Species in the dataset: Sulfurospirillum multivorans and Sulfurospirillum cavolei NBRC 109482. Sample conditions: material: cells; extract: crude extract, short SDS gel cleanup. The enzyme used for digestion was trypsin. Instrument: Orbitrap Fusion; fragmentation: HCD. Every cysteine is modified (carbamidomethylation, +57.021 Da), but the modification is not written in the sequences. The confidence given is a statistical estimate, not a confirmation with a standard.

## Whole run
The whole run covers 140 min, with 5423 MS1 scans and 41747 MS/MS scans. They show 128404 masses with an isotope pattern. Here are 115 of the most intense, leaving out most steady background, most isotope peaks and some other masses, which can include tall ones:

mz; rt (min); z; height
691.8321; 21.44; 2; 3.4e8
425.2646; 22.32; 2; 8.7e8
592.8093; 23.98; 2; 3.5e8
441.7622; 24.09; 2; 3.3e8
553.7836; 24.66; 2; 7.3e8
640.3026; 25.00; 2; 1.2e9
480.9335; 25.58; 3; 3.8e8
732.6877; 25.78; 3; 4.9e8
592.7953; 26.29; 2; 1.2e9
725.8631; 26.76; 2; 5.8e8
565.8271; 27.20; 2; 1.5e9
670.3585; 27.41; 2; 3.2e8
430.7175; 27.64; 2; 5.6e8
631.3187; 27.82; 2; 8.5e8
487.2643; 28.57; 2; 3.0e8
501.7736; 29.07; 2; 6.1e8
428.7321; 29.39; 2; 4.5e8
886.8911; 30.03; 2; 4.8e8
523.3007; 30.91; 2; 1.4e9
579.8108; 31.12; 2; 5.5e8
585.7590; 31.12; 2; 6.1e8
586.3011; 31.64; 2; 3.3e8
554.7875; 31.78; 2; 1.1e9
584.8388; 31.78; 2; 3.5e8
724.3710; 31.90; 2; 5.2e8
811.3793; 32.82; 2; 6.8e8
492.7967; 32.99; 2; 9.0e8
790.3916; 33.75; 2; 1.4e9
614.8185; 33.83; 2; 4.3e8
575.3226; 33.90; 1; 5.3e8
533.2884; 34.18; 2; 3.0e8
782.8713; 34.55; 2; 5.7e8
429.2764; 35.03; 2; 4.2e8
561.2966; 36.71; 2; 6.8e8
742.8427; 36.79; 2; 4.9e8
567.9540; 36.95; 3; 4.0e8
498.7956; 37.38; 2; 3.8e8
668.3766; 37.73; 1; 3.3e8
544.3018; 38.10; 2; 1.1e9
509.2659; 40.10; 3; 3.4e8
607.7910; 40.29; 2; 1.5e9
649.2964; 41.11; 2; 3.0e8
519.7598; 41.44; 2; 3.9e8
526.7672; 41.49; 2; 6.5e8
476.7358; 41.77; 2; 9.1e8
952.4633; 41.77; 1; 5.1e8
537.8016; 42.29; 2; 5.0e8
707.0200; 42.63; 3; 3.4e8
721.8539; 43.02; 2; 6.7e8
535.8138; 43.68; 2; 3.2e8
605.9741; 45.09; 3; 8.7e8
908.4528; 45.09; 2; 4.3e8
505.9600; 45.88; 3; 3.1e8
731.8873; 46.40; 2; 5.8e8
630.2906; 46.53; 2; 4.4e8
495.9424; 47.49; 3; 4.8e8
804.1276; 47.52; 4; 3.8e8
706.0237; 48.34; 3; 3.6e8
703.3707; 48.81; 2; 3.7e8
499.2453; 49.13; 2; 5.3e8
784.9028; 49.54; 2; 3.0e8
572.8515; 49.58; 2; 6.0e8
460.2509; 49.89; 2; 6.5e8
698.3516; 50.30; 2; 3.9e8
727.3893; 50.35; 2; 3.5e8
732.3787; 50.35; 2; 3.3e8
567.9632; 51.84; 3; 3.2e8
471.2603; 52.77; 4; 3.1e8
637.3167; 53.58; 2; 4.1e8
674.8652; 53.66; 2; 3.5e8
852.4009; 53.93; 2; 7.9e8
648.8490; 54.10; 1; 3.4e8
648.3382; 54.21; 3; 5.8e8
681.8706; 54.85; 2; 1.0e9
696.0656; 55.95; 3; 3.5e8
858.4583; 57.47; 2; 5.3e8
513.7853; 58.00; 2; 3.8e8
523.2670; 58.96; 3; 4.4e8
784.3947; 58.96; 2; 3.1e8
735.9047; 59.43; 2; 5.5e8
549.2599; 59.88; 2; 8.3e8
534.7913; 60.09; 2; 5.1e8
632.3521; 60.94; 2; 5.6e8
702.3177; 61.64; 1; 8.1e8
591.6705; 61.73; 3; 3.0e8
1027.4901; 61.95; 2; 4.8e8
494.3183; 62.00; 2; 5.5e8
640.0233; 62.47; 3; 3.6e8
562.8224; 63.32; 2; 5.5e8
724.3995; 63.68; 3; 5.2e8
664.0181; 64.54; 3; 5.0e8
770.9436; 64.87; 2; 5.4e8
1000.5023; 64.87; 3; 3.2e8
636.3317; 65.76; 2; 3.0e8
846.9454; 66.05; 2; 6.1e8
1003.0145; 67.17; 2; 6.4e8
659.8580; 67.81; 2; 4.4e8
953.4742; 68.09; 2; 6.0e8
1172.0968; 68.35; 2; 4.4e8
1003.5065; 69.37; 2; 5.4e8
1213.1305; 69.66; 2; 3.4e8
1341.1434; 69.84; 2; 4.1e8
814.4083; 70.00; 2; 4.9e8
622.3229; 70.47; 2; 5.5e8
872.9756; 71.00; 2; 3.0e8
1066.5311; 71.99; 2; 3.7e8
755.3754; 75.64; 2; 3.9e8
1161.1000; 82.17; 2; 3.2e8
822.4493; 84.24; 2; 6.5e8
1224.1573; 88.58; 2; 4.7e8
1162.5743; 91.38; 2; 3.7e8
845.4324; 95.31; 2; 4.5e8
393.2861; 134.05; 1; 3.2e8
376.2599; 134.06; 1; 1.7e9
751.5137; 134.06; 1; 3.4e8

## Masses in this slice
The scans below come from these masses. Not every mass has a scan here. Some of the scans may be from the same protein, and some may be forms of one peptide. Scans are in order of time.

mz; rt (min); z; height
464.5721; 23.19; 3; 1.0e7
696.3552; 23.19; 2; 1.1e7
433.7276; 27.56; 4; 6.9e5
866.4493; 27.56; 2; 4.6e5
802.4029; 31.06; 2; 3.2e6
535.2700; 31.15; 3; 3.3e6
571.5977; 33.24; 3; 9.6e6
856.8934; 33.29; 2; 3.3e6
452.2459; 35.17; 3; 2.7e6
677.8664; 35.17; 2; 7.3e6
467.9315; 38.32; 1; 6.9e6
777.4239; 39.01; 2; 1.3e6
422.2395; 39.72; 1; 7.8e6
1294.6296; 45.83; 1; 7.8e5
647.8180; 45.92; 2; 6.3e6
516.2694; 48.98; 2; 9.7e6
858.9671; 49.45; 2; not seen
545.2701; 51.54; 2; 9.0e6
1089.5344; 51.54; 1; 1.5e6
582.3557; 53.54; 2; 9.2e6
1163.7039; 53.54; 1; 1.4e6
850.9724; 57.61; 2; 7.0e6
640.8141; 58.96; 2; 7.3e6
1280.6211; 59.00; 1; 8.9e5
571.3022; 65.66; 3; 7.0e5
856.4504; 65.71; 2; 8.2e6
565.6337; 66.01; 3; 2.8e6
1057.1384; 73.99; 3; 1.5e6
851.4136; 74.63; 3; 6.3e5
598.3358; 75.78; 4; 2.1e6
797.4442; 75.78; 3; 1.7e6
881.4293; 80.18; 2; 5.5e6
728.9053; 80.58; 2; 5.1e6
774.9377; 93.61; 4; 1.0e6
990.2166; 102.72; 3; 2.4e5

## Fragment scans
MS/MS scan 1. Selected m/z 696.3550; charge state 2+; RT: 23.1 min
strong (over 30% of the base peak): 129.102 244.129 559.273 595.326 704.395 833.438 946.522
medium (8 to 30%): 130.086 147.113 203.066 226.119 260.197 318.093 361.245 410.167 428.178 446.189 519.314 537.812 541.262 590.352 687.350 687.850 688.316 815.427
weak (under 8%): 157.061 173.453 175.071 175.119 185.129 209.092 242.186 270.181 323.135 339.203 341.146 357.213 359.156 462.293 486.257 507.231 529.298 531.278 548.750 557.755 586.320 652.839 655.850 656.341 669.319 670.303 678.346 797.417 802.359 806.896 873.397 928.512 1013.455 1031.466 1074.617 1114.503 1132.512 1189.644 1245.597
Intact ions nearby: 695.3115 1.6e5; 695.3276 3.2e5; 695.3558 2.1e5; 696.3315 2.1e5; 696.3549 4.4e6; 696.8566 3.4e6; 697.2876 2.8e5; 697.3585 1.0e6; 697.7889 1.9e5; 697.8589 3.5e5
Sequence: SDDKIENAGTTLK (confident, 99%)
From: Formate dehydrogenase, subunit alpha FdhA (fdhA2, A0AA86E0M0)
Fragment annotation:
129.102 → y1-H2O
130.086 → y1-NH3
147.113 → y1
175.071 → a2
203.066 → b2
242.186 → y2-H2O
244.129 → internal DK
260.197 → y2
318.093 → b3
357.213 → internal DKI
359.156 → internal DDK
361.245 → y3
428.178 → b4-H2O
446.189 → b4
462.293 → y4
486.257 → internal DKIE
507.231 → b10-H2O++
519.314 → y5
529.298 → y10-NH3++
531.278 → a5
537.812 → y10++
541.262 → b5-H2O
557.755 → b11-H2O++
559.273 → b5
586.320 → y11-H2O++
590.352 → y6
595.326 → y11++
652.839 → y12++
670.303 → b6-H2O
687.350 → precursor-H2O++
687.850 → precursor-H2O++ isotope
688.316 → b6
704.395 → y7
802.359 → b7
815.427 → y8-H2O
833.438 → y8
873.397 → b8
928.512 → y9-H2O
946.522 → y9
1013.455 → b10-H2O
1031.466 → b10
1074.617 → y10
1114.503 → b11-H2O
1132.512 → b11
1189.644 → y11
1245.597 → b12

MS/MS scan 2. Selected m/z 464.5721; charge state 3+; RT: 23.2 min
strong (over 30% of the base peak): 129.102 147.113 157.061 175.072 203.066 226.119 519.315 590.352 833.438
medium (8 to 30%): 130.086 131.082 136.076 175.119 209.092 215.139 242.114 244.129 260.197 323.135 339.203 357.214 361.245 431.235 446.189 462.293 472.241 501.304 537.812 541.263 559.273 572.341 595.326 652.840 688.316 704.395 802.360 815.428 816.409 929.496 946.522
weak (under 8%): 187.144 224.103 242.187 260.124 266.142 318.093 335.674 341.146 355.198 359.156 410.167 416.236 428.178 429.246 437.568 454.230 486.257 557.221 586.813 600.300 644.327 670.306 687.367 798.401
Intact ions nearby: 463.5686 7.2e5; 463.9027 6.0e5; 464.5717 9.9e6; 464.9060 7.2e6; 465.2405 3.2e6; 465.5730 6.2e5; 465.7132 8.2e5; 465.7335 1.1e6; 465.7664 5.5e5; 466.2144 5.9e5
Same neutral mass as scan 1, at another charge and at about the same time. The peaks in common include that scan's y5, y6, y7, y8, y9, y10++, y11++ and y12++.
Sequence: SDDKIENAGTTLK (confident, 99%)
From: Formate dehydrogenase, subunit alpha FdhA (fdhA2, A0AA86E0M0)
Fragment annotation:
129.102 → y1-H2O
130.086 → y1-NH3
147.113 → y1
175.072 → a2
187.144 → internal TL-CO
203.066 → b2
215.139 → internal TL
242.114 → internal GTT-H2O
242.187 → y2-H2O
244.129 → internal DK
260.124 → internal GTT
260.197 → y2
318.093 → b3
357.214 → internal DKI
359.156 → internal DDK
361.245 → y3
428.178 → b4-H2O
446.189 → b4
462.293 → y4
472.241 → internal DDKI
486.257 → internal DKIE
501.304 → y5-H2O
519.315 → y5
537.812 → y10++
541.263 → b5-H2O
559.273 → b5
572.341 → y6-H2O
586.813 → y11-NH3++
590.352 → y6
595.326 → y11++
644.327 → y12-NH3++
652.840 → y12++
670.306 → b6-H2O
687.367 → y7-NH3
688.316 → b6
704.395 → y7
802.360 → b7
815.428 → y8-H2O
816.409 → y8-NH3
833.438 → y8
929.496 → y9-NH3
946.522 → y9

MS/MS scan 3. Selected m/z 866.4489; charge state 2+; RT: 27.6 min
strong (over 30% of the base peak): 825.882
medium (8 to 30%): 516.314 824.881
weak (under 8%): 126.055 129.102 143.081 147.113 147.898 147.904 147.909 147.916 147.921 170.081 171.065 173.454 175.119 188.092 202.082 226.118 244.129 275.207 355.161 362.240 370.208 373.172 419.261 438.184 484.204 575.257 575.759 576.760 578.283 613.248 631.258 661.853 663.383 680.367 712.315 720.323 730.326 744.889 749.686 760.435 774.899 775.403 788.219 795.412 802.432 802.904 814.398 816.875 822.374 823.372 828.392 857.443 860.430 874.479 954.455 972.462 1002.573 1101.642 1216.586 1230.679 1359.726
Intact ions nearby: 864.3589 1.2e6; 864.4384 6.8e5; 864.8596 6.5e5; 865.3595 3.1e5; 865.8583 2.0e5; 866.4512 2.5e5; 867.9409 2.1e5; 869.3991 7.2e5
Sequence: AATEEEVKNPFPGSKK (confident, 99%)
From: Formate dehydrogenase, subunit alpha FdhA (fdhA2, A0AA86E0M0)
Fragment annotation:
129.102 → y1-H2O
143.081 → b2
147.113 → y1
226.118 → b3-H2O
244.129 → b3
275.207 → y2
355.161 → b4-H2O
362.240 → y3
370.208 → internal PGSK
373.172 → b4
419.261 → y4
484.204 → b5-H2O
516.314 → y5
613.248 → b6-H2O
631.258 → b6
663.383 → y6
680.367 → y12++
712.315 → b7-H2O
730.326 → b7
744.889 → y13++
760.435 → y7
795.412 → y14++
857.443 → precursor-H2O++
874.479 → y8
954.455 → b9-H2O
972.462 → b9
1002.573 → y9
1101.642 → y10
1216.586 → b11
1230.679 → y11
1359.726 → y12

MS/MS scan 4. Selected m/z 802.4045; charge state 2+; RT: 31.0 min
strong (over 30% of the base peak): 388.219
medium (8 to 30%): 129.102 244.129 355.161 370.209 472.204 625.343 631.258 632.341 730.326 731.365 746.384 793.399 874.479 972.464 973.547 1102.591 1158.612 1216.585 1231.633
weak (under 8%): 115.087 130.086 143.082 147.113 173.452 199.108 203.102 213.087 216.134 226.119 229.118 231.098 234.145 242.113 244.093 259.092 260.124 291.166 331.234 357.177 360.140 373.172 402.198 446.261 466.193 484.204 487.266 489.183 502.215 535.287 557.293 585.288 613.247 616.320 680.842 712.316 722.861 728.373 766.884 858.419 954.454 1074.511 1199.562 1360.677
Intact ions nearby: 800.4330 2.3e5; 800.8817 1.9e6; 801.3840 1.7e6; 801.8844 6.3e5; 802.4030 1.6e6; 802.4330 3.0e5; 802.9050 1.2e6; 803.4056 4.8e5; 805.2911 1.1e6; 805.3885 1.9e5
Relative to scan 3, this peptide measures about 128.09 Da lighter. The peaks in common include scan 3's b2, b3, b4, b6, b7, b9, b11 and y1. Moved by the same mass: scan 3's y3 to 234.145 (y2 here), y4 to 291.166 (y3 here), y5 to 388.219 (y4 here), y6 to 535.287 (y5 here), y7 to 632.341 (y6 here).
Sequence: AATEEEVKNPFPGSK (confident, 99%)
From: Formate dehydrogenase, subunit alpha FdhA (fdhA2, A0AA86E0M0)
Fragment annotation:
115.087 → a2
129.102 → y1-H2O
130.086 → y1-NH3
143.082 → b2
147.113 → y1
203.102 → internal TE-CO
213.087 → internal TE-H2O
216.134 → a3
226.119 → b3-H2O
229.118 → internal EV
231.098 → internal TE
234.145 → y2
242.113 → internal PGS
244.129 → b3
259.092 → internal EE
291.166 → y3
355.161 → b4-H2O
360.140 → internal TEE
370.209 → y4-H2O
373.172 → b4
388.219 → y4
484.204 → b5-H2O
487.266 → internal KNPF
489.183 → internal TEEE
502.215 → b5
535.287 → y5
613.247 → b6-H2O
616.320 → y11++
631.258 → b6
632.341 → y6
680.842 → y12++
712.316 → b7-H2O
728.373 → y7-H2O
730.326 → b7
731.365 → y13++
746.384 → y7
766.884 → y14++
793.399 → precursor-H2O++
858.419 → b8
874.479 → y8
954.454 → b9-H2O
972.464 → b9
973.547 → y9
1102.591 → y10
1199.562 → b11-NH3
1216.585 → b11
1231.633 → y11
1360.677 → y12

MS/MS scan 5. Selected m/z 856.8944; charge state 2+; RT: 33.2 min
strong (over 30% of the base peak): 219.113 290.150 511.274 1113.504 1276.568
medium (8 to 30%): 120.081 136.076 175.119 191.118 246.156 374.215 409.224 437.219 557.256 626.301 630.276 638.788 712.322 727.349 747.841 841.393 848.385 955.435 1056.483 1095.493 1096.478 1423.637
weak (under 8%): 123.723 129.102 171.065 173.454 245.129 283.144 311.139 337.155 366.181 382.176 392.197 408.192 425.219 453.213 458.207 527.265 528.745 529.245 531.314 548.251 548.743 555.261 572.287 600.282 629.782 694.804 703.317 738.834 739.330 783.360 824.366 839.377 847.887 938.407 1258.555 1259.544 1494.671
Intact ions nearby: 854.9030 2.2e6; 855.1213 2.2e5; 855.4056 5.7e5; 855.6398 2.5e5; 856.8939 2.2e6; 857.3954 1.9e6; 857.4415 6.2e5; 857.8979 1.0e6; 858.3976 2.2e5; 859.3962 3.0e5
Sequence: FAAFYGTNNTDHQAR (confident, 99%)
From: Formate dehydrogenase, subunit alpha FdhA (fdhA2, A0AA86E0M0)
Fragment annotation:
120.081 → imm. F
136.076 → imm. Y
175.119 → y1
191.118 → a2
219.113 → b2
246.156 → y2
283.144 → internal FY-CO
290.150 → b3
311.139 → internal FY
374.215 → y3
382.176 → internal AFY
409.224 → a4
437.219 → b4
453.213 → internal AAFY
511.274 → y4
528.745 → y9++
529.245 → y9++ isotope
548.251 → y10-H2O++
548.743 → y10-NH3++
557.256 → y10++
572.287 → a5
600.282 → b5
626.301 → y5
629.782 → y11-H2O++
630.276 → y11-NH3++
638.788 → y11++
703.317 → y12-H2O++
712.322 → y12++
727.349 → y6
738.834 → y13-H2O++
739.330 → y13-NH3++
747.841 → y13++
783.360 → y14++
824.366 → y7-NH3
841.393 → y7
847.887 → precursor-H2O++
848.385 → precursor-NH3++
938.407 → y8-NH3
955.435 → y8
1056.483 → y9
1095.493 → y10-H2O
1096.478 → y10-NH3
1113.504 → y10
1258.555 → y11-H2O
1259.544 → y11-NH3
1276.568 → y11
1423.637 → y12
1494.671 → y13

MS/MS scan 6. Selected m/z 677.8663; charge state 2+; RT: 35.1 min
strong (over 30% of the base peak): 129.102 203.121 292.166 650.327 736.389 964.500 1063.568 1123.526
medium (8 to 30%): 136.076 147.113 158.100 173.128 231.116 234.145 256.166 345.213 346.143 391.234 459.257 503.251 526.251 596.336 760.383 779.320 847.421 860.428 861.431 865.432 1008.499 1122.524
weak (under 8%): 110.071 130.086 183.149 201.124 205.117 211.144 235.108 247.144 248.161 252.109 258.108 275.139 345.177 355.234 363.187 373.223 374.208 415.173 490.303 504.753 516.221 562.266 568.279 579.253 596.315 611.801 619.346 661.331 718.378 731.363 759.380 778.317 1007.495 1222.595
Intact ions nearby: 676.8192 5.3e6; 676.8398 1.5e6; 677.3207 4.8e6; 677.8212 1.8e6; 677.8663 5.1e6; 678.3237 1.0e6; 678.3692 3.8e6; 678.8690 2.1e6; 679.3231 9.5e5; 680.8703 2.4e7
Sequence: YKVVEPLYESK (confident, 99%)
From: Formate dehydrogenase, subunit alpha FdhA (fdhA2, A0AA86E0M0)
Fragment annotation:
129.102 → y1-H2O
130.086 → y1-NH3
136.076 → imm. Y
147.113 → y1
183.149 → internal PL-CO
211.144 → internal PL
234.145 → y2
275.139 → b2-NH3
292.166 → b2
345.177 → y3-H2O
363.187 → y3
373.223 → b3-H2O
374.208 → b3-NH3
391.234 → b3
490.303 → b4
503.251 → internal EPLY
526.251 → y4
596.336 → y10++
619.346 → b5
718.378 → y6-H2O
736.389 → y6
847.421 → y7-H2O
865.432 → y7
964.500 → y8
1063.568 → y9
Probable co-eluting peptide: MVDFTYHNPTK/2 at m/z 676.82, with b2 231.116, y2 248.161, y3 345.213, b3 346.143, y4 459.257, y5 596.315, y6 759.380, y7 860.428, y8 1007.495, y9 1122.524

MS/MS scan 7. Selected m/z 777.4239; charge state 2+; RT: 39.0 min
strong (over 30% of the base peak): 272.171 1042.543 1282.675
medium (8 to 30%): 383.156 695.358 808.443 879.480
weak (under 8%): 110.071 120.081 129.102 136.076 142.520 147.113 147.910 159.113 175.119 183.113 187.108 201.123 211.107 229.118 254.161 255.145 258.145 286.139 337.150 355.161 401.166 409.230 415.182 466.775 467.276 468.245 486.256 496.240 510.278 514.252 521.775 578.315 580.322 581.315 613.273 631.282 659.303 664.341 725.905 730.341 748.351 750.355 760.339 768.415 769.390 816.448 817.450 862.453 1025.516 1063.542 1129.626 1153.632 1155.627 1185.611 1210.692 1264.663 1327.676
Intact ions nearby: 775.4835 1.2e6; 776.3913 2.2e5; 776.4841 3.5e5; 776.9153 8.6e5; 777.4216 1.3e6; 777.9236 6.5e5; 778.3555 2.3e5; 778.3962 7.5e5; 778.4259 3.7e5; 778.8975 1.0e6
Sequence: ERNNSQLIVIDPR (unlikely, 30%) / something else (likely, 70%)
From: Formate dehydrogenase, subunit alpha FdhA (fdhA2, A0AA86E0M0), if the peptide is right
Fragment annotation:
175.119 → y1
201.123 → internal ID-CO
229.118 → internal ID
254.161 → y2-H2O
255.145 → y2-NH3
272.171 → y2
768.415 → precursor-H2O++
1264.663 → b11-H2O
1282.675 → b11

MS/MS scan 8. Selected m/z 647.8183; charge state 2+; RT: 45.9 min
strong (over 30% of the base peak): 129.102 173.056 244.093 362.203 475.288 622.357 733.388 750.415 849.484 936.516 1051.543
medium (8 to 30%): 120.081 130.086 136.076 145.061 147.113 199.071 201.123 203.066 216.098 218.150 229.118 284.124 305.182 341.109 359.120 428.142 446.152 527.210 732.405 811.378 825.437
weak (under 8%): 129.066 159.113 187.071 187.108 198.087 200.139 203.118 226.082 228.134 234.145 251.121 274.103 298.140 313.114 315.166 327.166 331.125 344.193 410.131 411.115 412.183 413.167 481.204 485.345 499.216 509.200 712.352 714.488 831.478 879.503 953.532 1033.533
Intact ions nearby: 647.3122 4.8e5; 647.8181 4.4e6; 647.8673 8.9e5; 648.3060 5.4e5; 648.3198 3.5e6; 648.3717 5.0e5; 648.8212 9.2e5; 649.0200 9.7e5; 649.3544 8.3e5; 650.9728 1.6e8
Sequence: DGADSVQFLGSAK (confident, 99%)
From: Formate dehydrogenase, subunit alpha FdhA (fdhA2, A0AA86E0M0)
Fragment annotation:
120.081 → imm. F
129.066 → internal GA
129.102 → y1-H2O
130.086 → y1-NH3
145.061 → a2
147.113 → y1
159.113 → internal SV-CO
173.056 → b2
187.071 → internal AD
187.108 → internal SV
200.139 → y2-H2O
201.123 → y2-NH3
203.066 → internal DS
216.098 → a3
218.150 → y2
226.082 → b3-H2O
228.134 → internal VQ
244.093 → b3
274.103 → internal ADS
305.182 → y3
315.166 → internal SVQ
331.125 → a4
341.109 → b4-H2O
344.193 → y4-H2O
359.120 → b4
362.203 → y4
428.142 → b5-H2O
446.152 → b5
475.288 → y5
527.210 → b6-H2O
622.357 → y6
732.405 → y7-H2O
733.388 → y7-NH3
750.415 → y7
831.478 → y8-H2O
849.484 → y8
936.516 → y9
1033.533 → y10-H2O
1051.543 → y10

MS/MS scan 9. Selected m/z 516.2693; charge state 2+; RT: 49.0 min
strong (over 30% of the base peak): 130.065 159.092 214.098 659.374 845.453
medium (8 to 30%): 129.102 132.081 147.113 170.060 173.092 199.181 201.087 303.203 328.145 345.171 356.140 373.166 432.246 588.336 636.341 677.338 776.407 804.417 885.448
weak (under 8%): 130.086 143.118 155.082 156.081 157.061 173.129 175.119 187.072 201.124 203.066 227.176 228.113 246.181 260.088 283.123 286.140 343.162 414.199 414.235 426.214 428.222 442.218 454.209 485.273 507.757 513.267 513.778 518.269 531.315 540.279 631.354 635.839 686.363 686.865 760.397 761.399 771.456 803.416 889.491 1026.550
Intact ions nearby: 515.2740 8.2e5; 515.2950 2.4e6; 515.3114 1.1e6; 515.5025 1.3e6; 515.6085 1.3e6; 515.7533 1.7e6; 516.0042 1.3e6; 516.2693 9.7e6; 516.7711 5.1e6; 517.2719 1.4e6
Sequence: WWAGVEGVK (confident, 99%)
From: Formate dehydrogenase, subunit alpha FdhA (fdhA2, A0AA86E0M0)
Fragment annotation:
129.102 → y1-H2O
130.086 → y1-NH3
147.113 → y1
159.092 → imm. W
187.072 → internal EG
246.181 → y2
286.140 → internal GVE
303.203 → y3
343.162 → internal GVEG
345.171 → a2
373.166 → b2
414.235 → y4-H2O
432.246 → y4
507.757 → precursor-NH3++
531.315 → y5
588.336 → y6
659.374 → y7
845.453 → y8
Probable co-eluting peptide: AESDGEVTPFHLVHYTTR/4 at m/z 515.50, with y1 175.119, b2 201.087, y4 540.279, y5 677.338, y6 776.407, y7 889.491, y8 1026.550

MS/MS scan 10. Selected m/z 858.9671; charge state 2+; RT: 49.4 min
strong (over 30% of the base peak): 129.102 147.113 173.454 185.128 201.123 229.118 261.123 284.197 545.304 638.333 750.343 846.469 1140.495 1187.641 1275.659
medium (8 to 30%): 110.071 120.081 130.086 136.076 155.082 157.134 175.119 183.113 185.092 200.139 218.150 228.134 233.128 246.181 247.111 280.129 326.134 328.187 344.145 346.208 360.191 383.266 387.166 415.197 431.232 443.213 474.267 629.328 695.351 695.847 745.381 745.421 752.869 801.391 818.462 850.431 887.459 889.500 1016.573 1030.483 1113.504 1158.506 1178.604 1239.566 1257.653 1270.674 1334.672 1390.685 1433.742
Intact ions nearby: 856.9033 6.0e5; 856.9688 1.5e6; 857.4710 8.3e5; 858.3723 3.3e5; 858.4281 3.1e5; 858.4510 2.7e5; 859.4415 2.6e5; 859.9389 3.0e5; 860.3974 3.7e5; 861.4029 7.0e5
Sequence: ALVVM[Oxidation]GNGITSIAQQAK (confident, 99%)
From: Formate dehydrogenase, subunit alpha FdhA (fdhA2, A0AA86E0M0)
Fragment annotation:
129.102 → y1-H2O
130.086 → y1-NH3
147.113 → y1
157.134 → a2
185.128 → b2
200.139 → y2-H2O
201.123 → y2-NH3
218.150 → y2
284.197 → b3
346.208 → y3
383.266 → b4
474.267 → y4
545.304 → y5
745.421 → y7
846.469 → y8
1016.573 → y10
1187.641 → y12
1270.674 → y13-CH4SO
1334.672 → y13
1433.742 → y14

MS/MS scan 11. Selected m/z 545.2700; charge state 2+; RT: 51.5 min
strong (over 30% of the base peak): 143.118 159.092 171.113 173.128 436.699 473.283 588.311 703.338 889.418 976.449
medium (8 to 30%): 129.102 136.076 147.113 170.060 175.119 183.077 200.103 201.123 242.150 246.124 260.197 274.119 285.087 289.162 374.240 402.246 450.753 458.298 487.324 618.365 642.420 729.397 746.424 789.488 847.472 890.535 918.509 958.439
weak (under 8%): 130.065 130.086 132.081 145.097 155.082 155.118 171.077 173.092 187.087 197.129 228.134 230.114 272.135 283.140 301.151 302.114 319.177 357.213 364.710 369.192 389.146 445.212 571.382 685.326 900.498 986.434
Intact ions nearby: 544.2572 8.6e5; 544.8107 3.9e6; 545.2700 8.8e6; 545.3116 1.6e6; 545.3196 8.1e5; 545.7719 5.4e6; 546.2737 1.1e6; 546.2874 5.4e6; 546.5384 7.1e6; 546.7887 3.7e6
Sequence: LSWDDALNR (confident, 99%)
From: Formate dehydrogenase, subunit alpha FdhA (fdhA2, A0AA86E0M0)
Fragment annotation:
159.092 → imm. W
173.128 → a2
175.119 → y1
201.123 → b2
228.134 → internal LN
246.124 → internal SW-CO
272.135 → y2-NH3
274.119 → internal SW
289.162 → y2
302.114 → internal WD
369.192 → b3-H2O
389.146 → internal SWD
402.246 → y3
436.699 → y7-NH3++
445.212 → y7++
473.283 → y4
588.311 → y5
685.326 → y6-H2O
703.338 → y6
889.418 → y7
958.439 → y8-H2O
976.449 → y8

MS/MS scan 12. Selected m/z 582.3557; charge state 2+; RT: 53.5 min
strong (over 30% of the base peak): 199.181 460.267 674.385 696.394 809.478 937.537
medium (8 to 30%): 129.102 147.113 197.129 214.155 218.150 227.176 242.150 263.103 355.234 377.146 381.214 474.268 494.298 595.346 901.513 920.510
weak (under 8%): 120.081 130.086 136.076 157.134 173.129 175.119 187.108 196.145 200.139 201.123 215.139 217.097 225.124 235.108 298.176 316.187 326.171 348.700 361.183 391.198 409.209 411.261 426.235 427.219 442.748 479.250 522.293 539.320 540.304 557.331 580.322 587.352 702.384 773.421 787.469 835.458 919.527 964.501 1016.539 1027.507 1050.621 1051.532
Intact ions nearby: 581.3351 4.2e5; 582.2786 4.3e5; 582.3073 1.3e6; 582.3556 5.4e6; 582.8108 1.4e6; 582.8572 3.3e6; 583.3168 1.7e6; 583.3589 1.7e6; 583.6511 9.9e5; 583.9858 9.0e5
Sequence: LIQITTLYAK (confident, 99%)
From: Formate dehydrogenase, subunit alpha FdhA (fdhA2, A0AA86E0M0)
Fragment annotation:
129.102 → y1-H2O
130.086 → y1-NH3
136.076 → imm. Y
147.113 → y1
197.129 → internal IT-H2O
199.181 → a2
200.139 → y2-H2O
201.123 → y2-NH3
214.155 → internal IQ-CO
215.139 → internal IT
218.150 → y2
227.176 → b2
235.108 → internal YA
242.150 → internal IQ
298.176 → y5++
316.187 → internal ITT
348.700 → y6++
355.234 → b3
381.214 → y3
460.267 → y8-H2O++
479.250 → internal TTLY
494.298 → y4
595.346 → y5
696.394 → y6
809.478 → y7
919.527 → y8-H2O
920.510 → y8-NH3
937.537 → y8
1050.621 → y9

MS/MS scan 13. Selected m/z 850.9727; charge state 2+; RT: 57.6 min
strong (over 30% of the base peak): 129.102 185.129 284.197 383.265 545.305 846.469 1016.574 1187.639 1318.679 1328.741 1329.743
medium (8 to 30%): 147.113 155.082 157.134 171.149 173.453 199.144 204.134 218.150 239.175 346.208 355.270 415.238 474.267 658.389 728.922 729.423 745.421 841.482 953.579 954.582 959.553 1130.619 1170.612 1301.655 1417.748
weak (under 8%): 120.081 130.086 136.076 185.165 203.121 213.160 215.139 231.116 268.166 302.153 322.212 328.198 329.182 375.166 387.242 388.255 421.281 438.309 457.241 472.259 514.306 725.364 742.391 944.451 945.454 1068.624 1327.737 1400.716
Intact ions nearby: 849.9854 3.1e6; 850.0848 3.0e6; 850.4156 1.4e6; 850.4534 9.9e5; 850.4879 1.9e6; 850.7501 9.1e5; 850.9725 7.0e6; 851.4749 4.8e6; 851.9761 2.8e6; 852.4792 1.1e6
Against scan 10, the neutral mass is about 15.99 Da lighter. The peaks in common include scan 10's y2, y3, y4, y5, y7, y8, y10 and y12. Shifted by that mass: that scan's y13 to 1318.679, y14 to 1417.748.
Sequence: ALVVMGNGITSIAQQAK (confident, 99%)
From: Formate dehydrogenase, subunit alpha FdhA (fdhA2, A0AA86E0M0)
Fragment annotation:
129.102 → y1-H2O
130.086 → y1-NH3
147.113 → y1
157.134 → a2
171.149 → internal VV-CO
185.129 → b2
185.165 → internal LV-CO
199.144 → internal VV
203.121 → internal VM-CO
213.160 → internal LV
215.139 → internal IT
218.150 → y2
231.116 → internal VM
284.197 → b3
328.198 → y3-H2O
329.182 → y3-NH3
346.208 → y3
355.270 → a4
383.265 → b4
457.241 → y4-NH3
474.267 → y4
514.306 → b5
545.305 → y5
658.389 → y6
725.364 → b8-NH3
742.391 → b8
745.421 → y7
846.469 → y8
959.553 → y9
1016.574 → y10
1130.619 → y11
1170.612 → y12-NH3
1187.639 → y12
1301.655 → y13-NH3
1318.679 → y13
1400.716 → y14-NH3
1417.748 → y14

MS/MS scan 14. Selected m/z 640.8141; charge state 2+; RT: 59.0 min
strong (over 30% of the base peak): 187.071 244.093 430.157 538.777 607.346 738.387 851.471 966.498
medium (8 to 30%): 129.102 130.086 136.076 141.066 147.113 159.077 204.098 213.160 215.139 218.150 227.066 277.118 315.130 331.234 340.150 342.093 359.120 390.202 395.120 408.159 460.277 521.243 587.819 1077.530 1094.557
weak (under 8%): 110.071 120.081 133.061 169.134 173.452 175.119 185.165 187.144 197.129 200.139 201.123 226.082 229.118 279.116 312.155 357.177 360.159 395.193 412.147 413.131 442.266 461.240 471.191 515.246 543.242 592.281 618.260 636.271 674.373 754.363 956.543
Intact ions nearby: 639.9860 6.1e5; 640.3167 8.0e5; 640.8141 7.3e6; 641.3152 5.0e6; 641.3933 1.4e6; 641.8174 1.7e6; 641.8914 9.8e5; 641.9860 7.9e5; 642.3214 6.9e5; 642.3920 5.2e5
Sequence: ADQDIMFELAK (confident, 99%)
From: Formate dehydrogenase, subunit alpha FdhA (fdhA2, A0AA86E0M0)
Fragment annotation:
120.081 → imm. F
129.102 → y1-H2O
130.086 → y1-NH3
147.113 → y1
159.077 → a2
187.071 → b2
200.139 → y2-H2O
201.123 → y2-NH3
218.150 → y2
229.118 → internal DI
244.093 → internal DQ
277.118 → internal FE
279.116 → internal MF
315.130 → b3
331.234 → y3
357.177 → internal QDI
359.120 → internal DQD
360.159 → internal DIM
390.202 → internal FEL
408.159 → internal MFE
412.147 → b4-H2O
413.131 → b4-NH3
430.157 → b4
442.266 → y4-H2O
460.277 → y4
461.240 → internal FELA
515.246 → a5
521.243 → internal IMFE
538.777 → y9-H2O++
543.242 → b5
607.346 → y5
738.387 → y6
851.471 → y7
966.498 → y8
1077.530 → y9-NH3
1094.557 → y9

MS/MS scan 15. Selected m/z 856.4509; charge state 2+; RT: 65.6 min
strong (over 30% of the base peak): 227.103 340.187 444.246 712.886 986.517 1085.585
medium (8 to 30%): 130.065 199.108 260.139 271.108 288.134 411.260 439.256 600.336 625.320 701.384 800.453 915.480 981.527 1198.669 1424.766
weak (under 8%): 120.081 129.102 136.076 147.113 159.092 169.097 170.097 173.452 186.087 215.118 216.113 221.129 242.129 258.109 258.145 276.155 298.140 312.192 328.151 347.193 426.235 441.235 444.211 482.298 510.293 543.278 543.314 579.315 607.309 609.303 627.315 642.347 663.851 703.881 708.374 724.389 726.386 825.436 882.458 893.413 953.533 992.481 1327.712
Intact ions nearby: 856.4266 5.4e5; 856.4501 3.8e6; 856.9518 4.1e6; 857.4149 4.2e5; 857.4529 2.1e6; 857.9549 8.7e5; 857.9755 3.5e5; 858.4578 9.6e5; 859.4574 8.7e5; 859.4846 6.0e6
Sequence: WTPELVADVTGVPAEK (confident, 99%)
From: Formate dehydrogenase, subunit alpha FdhA (fdhA2, A0AA86E0M0)
Fragment annotation:
129.102 → y1-H2O
147.113 → y1
159.092 → imm. W
169.097 → internal PA
199.108 → internal TP
227.103 → internal PE
258.145 → y2-H2O
260.139 → a2
276.155 → y2
288.134 → b2
298.140 → internal PAE
328.151 → internal TPE
340.187 → internal PEL
347.193 → y3
426.235 → y4-H2O
439.256 → internal PELV
441.235 → internal TPEL
444.246 → y4
510.293 → internal PELVA
543.314 → y5
600.336 → y6
609.303 → b5-H2O
625.320 → internal PELVAD
627.315 → b5
701.384 → y7
703.881 → y14-H2O++
708.374 → b6-H2O
712.886 → y14++
726.386 → b6
800.453 → y8
915.480 → y9
986.517 → y10
1085.585 → y11
1198.669 → y12
1327.712 → y13
1424.766 → y14

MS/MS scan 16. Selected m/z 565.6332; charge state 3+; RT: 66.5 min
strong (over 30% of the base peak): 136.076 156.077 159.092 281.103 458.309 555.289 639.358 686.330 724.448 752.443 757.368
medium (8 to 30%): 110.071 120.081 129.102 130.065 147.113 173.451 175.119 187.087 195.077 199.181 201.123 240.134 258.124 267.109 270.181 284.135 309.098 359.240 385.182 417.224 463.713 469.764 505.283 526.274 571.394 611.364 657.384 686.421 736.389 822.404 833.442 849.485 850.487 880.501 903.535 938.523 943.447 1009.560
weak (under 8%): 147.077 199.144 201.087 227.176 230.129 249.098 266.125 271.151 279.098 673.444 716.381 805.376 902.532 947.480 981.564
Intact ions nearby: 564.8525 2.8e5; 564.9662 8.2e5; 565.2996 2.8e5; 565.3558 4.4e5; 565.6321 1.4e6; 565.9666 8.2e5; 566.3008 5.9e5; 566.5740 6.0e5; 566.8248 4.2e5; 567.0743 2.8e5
Sequence: NRPGTLIWAMGLTQH (confident, 99%)
From: Formate dehydrogenase, subunit alpha FdhA (fdhA2, A0AA86E0M0)
Fragment annotation:
110.071 → imm. H
156.077 → y1
159.092 → imm. W
199.181 → internal LI-CO
227.176 → internal LI
230.129 → internal WA-CO
258.124 → internal WA
266.125 → y2-H2O
267.109 → y2-NH3
271.151 → b2
284.135 → y2
385.182 → y3
463.713 → y8-NH3++
469.764 → b8++
505.283 → b9++
526.274 → b5
555.289 → y5
611.364 → a6
639.358 → b6
686.330 → y6
724.448 → a7
752.443 → b7
757.368 → y7
938.523 → b8
943.447 → y8
981.564 → a9
1009.560 → b9

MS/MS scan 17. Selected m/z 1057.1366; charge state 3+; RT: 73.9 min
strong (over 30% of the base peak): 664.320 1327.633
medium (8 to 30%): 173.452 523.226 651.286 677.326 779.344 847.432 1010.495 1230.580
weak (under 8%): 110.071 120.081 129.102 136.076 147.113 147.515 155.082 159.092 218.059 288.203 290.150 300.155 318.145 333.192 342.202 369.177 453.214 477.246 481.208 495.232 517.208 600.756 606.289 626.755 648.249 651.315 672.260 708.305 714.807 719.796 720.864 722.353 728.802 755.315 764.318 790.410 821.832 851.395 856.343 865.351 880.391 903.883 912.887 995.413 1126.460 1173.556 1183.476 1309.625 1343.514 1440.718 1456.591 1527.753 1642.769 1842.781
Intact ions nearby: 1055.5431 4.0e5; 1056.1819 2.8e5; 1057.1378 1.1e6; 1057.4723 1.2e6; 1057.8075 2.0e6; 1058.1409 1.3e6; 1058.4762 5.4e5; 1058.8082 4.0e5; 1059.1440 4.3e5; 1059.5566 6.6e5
Sequence: GHDNVQGATDMGCLADSLPGYYGLAEGSWK (confident, 99%)
From: Formate dehydrogenase, subunit alpha FdhA (fdhA2, A0AA86E0M0)
Fragment annotation:
110.071 → imm. H
129.102 → y1-H2O
136.076 → imm. Y
147.113 → y1
155.082 → internal PG
159.092 → imm. W
218.059 → internal GC
300.155 → internal LAD
318.145 → internal PGY
333.192 → y2
477.246 → y4
481.208 → internal PGYY
495.232 → a5
523.226 → b5
606.289 → y5
651.286 → b6
651.315 → internal PGYYGL
664.320 → y12++
672.260 → b13++
677.326 → y6
708.305 → b7
719.796 → b14-H2O++
720.864 → y13++
728.802 → b14++
755.315 → b15-H2O++
764.318 → b15++
779.344 → b8
790.410 → y7
821.832 → b16++
847.432 → y8
856.343 → b17-H2O++
865.351 → b17++
880.391 → b9
912.887 → b18-H2O++
995.413 → b10
1010.495 → y9
1126.460 → b11
1173.556 → y10
1183.476 → b12
1230.580 → y11
1309.625 → y12-H2O
1327.633 → y12
1343.514 → b13
1440.718 → y13
1456.591 → b14
1527.753 → y14
1642.769 → y15
1842.781 → b18

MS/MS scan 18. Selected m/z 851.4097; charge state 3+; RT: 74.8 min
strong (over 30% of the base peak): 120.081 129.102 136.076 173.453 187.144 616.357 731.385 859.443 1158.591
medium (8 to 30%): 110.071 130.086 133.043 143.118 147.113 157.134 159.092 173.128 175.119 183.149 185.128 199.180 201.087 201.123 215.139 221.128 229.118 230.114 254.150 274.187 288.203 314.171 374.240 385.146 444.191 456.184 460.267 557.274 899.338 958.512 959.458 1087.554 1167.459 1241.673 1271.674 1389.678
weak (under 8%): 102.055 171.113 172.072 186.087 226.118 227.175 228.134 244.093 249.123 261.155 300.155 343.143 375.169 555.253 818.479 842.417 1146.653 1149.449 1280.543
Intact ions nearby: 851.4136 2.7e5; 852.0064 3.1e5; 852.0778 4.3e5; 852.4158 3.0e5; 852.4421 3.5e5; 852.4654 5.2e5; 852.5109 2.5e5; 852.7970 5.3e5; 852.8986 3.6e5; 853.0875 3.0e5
Sequence: TICTSCSVGCGVIAEVQNGVWVR (possible, 55%) / something else (possible, 45%)
From: Formate dehydrogenase, subunit alpha FdhA (fdhA2, A0AA86E0M0), if the peptide is right
Fragment annotation:
102.055 → imm. E
133.043 → imm. C(cam)
159.092 → imm. W
175.119 → y1
187.144 → a2
215.139 → b2
274.187 → y2
375.169 → b3
460.267 → y3
616.357 → y5

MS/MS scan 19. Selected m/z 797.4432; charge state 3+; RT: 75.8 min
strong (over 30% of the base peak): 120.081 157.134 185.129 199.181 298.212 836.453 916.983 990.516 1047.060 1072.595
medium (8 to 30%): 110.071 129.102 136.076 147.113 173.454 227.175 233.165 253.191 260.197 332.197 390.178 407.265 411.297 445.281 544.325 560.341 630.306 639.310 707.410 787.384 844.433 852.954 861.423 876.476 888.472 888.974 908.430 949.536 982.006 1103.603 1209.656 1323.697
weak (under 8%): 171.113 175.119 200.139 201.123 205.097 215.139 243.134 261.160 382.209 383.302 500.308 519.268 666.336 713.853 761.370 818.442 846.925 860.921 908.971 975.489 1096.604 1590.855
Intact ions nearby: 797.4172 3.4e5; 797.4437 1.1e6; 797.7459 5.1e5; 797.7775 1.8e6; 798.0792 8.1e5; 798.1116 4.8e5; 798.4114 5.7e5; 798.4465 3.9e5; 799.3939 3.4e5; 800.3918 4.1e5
Sequence: AIIIFGANPAVNHPVGFQHFLK (confident, 99%)
From: Formate dehydrogenase, subunit alpha FdhA (fdhA2, A0AA86E0M0)
Fragment annotation:
110.071 → imm. H
120.081 → imm. F
129.102 → y1-H2O
147.113 → y1
157.134 → a2
171.113 → internal AV
185.129 → b2
199.181 → internal II-CO
205.097 → internal FG
227.175 → internal II
233.165 → internal IF-CO
260.197 → y2
261.160 → internal IF
298.212 → b3
382.209 → internal NPAV
383.302 → a4
390.178 → internal FGAN
407.265 → y3
411.297 → b4
519.268 → internal PAVNH
544.325 → y4
666.336 → internal PVGFQH
844.433 → y15-NH3++
852.954 → y15++
876.476 → y7
888.472 → y16++
888.974 → y16++ isotope
916.983 → y17++
982.006 → y18-NH3++
990.516 → y18++
1047.060 → y19++
1072.595 → y9
1103.603 → y20++
1209.656 → y10
1323.697 → y11
1590.855 → y14

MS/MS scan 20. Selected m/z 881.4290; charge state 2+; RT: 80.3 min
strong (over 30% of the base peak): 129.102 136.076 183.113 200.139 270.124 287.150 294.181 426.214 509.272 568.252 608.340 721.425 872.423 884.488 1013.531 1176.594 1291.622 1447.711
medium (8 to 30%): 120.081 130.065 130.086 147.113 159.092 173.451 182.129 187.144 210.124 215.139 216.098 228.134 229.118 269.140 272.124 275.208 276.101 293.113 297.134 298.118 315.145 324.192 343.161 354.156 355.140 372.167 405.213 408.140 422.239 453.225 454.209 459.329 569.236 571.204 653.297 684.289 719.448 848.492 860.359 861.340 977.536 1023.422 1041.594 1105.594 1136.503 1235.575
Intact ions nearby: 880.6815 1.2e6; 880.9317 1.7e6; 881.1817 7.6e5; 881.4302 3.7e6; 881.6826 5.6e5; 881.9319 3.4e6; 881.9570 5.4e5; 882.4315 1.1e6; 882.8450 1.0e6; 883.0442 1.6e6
Sequence: QWGVDYEYLVSQFK (confident, 99%)
From: Formate dehydrogenase, subunit alpha FdhA (fdhA2, A0AA86E0M0)
Fragment annotation:
120.081 → imm. F
129.102 → y1-H2O
130.086 → y1-NH3
136.076 → imm. Y
147.113 → y1
159.092 → imm. W
216.098 → internal SQ
272.124 → internal GVD
287.150 → a2
293.113 → internal YE
294.181 → y2
297.134 → b2-H2O
298.118 → b2-NH3
315.145 → b2
354.156 → b3-H2O
355.140 → b3-NH3
372.167 → b3
405.213 → y3-NH3
408.140 → internal DYE
422.239 → y3
453.225 → b4-H2O
454.209 → b4-NH3
509.272 → y4
568.252 → b5-H2O
569.236 → b5-NH3
571.204 → internal DYEY
608.340 → y5
721.425 → y6
860.359 → b7-H2O
861.340 → b7-NH3
872.423 → precursor-H2O++
884.488 → y7
1013.531 → y8
1023.422 → b8-H2O
1136.503 → b9-H2O
1176.594 → y9
1235.575 → b10-H2O
1291.622 → y10
1447.711 → y12

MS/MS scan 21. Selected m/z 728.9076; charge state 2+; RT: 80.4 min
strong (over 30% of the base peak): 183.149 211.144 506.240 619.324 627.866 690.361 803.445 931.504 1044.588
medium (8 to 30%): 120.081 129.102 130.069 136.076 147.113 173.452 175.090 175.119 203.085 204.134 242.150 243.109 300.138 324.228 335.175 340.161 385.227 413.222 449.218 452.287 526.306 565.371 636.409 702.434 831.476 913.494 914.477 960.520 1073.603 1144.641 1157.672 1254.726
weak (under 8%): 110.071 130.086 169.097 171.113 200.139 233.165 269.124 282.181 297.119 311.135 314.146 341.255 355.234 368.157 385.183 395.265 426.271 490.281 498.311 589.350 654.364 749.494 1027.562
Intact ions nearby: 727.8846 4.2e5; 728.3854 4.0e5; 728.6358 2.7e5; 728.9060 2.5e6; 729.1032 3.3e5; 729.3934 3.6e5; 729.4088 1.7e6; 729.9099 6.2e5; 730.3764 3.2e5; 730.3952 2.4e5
Sequence: MAPILQLALGNMGK (confident, 99%)
From: Formate dehydrogenase, subunit alpha FdhA (fdhA2, A0AA86E0M0)
Fragment annotation:
129.102 → y1-H2O
130.086 → y1-NH3
147.113 → y1
169.097 → internal AP
171.113 → internal LG
175.090 → a2
183.149 → internal PI-CO
203.085 → b2
204.134 → y2
211.144 → internal PI
242.150 → internal LQ
282.181 → internal API
300.138 → b3
324.228 → internal PIL
335.175 → y3
355.234 → internal ILQ
385.227 → a4
395.265 → internal APIL
413.222 → b4
426.271 → internal LQLA
449.218 → y4
452.287 → internal PILQ
498.311 → a5
506.240 → y5
526.306 → b5
565.371 → internal PILQL
619.324 → y6
627.866 → y12++
636.409 → internal PILQLA
654.364 → b6
690.361 → y7
803.445 → y8
914.477 → y9-NH3
931.504 → y9
1027.562 → y10-NH3
1044.588 → y10
1157.672 → y11
1254.726 → y12
Probable co-eluting peptide: AGNAALEEIVMALR/2 at m/z 729.39, with y1 175.119, b3 243.109, b4 314.146, b5 385.183, y4 490.281, y5 589.350, y6 702.434, y7 831.476, y8 960.520, y9 1073.603, y10 1144.641

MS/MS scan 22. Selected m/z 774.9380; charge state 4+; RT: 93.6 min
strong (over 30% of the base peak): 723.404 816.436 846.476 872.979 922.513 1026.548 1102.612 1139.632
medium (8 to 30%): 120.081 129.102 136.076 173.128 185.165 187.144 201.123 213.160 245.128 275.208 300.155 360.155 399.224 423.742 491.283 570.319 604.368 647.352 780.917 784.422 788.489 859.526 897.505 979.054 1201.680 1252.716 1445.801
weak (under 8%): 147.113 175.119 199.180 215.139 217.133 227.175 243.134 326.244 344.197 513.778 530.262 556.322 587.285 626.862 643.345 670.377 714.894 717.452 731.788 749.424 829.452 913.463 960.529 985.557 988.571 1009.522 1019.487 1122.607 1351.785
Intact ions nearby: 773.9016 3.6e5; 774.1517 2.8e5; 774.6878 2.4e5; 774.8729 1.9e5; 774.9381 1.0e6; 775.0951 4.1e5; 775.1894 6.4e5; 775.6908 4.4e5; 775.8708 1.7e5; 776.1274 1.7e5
Sequence: IKEALDNLELIVLADPFVNEAAILTDKK isolated at M+1 (confident, 99%)
From: Formate dehydrogenase, subunit alpha FdhA (fdhA2, A0AA86E0M0)
Fragment annotation:
120.081 → imm. F
129.102 → y1-H2O
147.113 → y1
185.165 → internal IV-CO
187.144 → internal LT-CO
199.180 → internal LI-CO
213.160 → internal IV
215.139 → internal LT
217.133 → internal PF-CO
227.175 → internal LI
243.134 → internal LE
245.128 → internal PF
275.208 → y2
300.155 → internal ALD
326.244 → internal LIV
344.197 → internal PFV
360.155 → internal DPF
399.224 → internal VLAD
491.283 → y4
513.778 → b9++
570.319 → b10++
587.285 → internal PFVNE
604.368 → y5
626.862 → b11++
670.377 → b6
714.894 → y13-NH3++
717.452 → y6
723.404 → y13++
780.917 → y14++
784.422 → b7
788.489 → y7
816.436 → y15++
859.526 → y8
872.979 → y16++
897.505 → b8
922.513 → y17++
979.054 → y18++
988.571 → y9
1009.522 → b9-NH3
1026.548 → b9
1102.612 → y10
1122.607 → b10-NH3
1139.632 → b10
1201.680 → y11
1252.716 → b11
1351.785 → b12
1445.801 → y13

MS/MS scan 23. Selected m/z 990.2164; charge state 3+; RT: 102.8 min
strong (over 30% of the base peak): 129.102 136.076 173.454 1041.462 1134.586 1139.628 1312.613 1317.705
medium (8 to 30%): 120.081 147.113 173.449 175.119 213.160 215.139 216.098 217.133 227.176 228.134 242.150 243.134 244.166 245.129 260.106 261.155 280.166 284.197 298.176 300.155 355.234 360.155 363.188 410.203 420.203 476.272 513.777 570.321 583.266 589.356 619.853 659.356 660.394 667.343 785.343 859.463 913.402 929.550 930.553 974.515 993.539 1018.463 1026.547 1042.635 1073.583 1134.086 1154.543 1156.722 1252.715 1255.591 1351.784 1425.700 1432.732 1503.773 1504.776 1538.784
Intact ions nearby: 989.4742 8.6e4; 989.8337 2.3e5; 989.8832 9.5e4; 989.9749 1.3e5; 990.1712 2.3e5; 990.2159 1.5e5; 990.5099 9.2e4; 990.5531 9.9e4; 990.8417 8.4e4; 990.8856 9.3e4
Sequence: IKEALDNLELIVLADPFVNEAAILTDK isolated at M+1 (confident, 99%)
From: Formate dehydrogenase, subunit alpha FdhA (fdhA2, A0AA86E0M0)
Fragment annotation:
120.081 → imm. F
129.102 → y1-H2O
147.113 → y1
284.197 → internal VLA
300.155 → internal ALD
360.155 → internal DPF
363.188 → y3
476.272 → y4
513.777 → b9++
570.321 → b10++
589.356 → y5
659.356 → y12++
660.394 → y6
974.515 → y9
1026.547 → b9
1073.583 → y10
1139.628 → b10
1252.715 → b11
1317.705 → y12
1351.784 → b12
1432.732 → y13
1503.773 → y14
1504.776 → y14 isotope

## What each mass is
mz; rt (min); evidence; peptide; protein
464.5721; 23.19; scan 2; SDDKIENAGTTLK; fdhA2
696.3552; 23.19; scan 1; SDDKIENAGTTLK; fdhA2
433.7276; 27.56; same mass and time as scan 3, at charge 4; AATEEEVKNPFPGSKK; fdhA2
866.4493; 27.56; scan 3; AATEEEVKNPFPGSKK; fdhA2
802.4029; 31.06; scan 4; AATEEEVKNPFPGSK; fdhA2
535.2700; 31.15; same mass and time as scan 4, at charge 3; AATEEEVKNPFPGSK; fdhA2
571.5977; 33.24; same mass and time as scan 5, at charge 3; FAAFYGTNNTDHQAR; fdhA2
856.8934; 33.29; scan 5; FAAFYGTNNTDHQAR; fdhA2
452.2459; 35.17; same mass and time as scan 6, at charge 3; YKVVEPLYESK; fdhA2
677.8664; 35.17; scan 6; YKVVEPLYESK; fdhA2
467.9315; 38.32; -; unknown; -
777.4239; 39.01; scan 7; ERNNSQLIVIDPR (only a guess); fdhA2, if the peptide is right
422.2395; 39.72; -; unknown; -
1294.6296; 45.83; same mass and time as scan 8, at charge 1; DGADSVQFLGSAK; fdhA2
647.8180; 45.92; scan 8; DGADSVQFLGSAK; fdhA2
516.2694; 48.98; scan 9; WWAGVEGVK; fdhA2
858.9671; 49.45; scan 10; ALVVM[Oxidation]GNGITSIAQQAK; fdhA2
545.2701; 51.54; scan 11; LSWDDALNR; fdhA2
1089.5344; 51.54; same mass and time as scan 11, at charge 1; LSWDDALNR; fdhA2
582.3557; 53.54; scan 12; LIQITTLYAK; fdhA2
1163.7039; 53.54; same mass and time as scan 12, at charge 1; LIQITTLYAK; fdhA2
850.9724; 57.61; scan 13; ALVVMGNGITSIAQQAK; fdhA2
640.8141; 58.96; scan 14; ADQDIMFELAK; fdhA2
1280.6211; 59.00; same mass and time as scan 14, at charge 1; ADQDIMFELAK; fdhA2
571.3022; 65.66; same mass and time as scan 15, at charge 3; WTPELVADVTGVPAEK; fdhA2
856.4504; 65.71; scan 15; WTPELVADVTGVPAEK; fdhA2
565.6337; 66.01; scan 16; NRPGTLIWAMGLTQH; fdhA2
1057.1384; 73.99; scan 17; GHDNVQGATDMGCLADSLPGYYGLAEGSWK; fdhA2
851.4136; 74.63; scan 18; TICTSCSVGCGVIAEVQNGVWVR (uncertain); fdhA2, if the peptide is right
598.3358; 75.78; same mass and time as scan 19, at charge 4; AIIIFGANPAVNHPVGFQHFLK; fdhA2
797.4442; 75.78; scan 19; AIIIFGANPAVNHPVGFQHFLK; fdhA2
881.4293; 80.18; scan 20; QWGVDYEYLVSQFK; fdhA2
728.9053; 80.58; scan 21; MAPILQLALGNMGK; fdhA2
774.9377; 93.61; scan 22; IKEALDNLELIVLADPFVNEAAILTDKK isolated at M+1; fdhA2
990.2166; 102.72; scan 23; IKEALDNLELIVLADPFVNEAAILTDK isolated at M+1; fdhA2

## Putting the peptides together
- Scans 1, 2, 3, 4, 5, 6, 8, 9, 10, 11, 12, 13, 14, 15, 16, 17, 19, 20, 21, 22 and 23: 19 peptides of Formate dehydrogenase, subunit alpha FdhA (fdhA2, A0AA86E0M0). These scans cover residues 42-57, 127-135, 147-159, 171-185, 216-237, 310-350, 359-372, 382-411, 416-429, 444-510 and 539-560 of its 952 residues. Scans 7 and 18 may belong here too.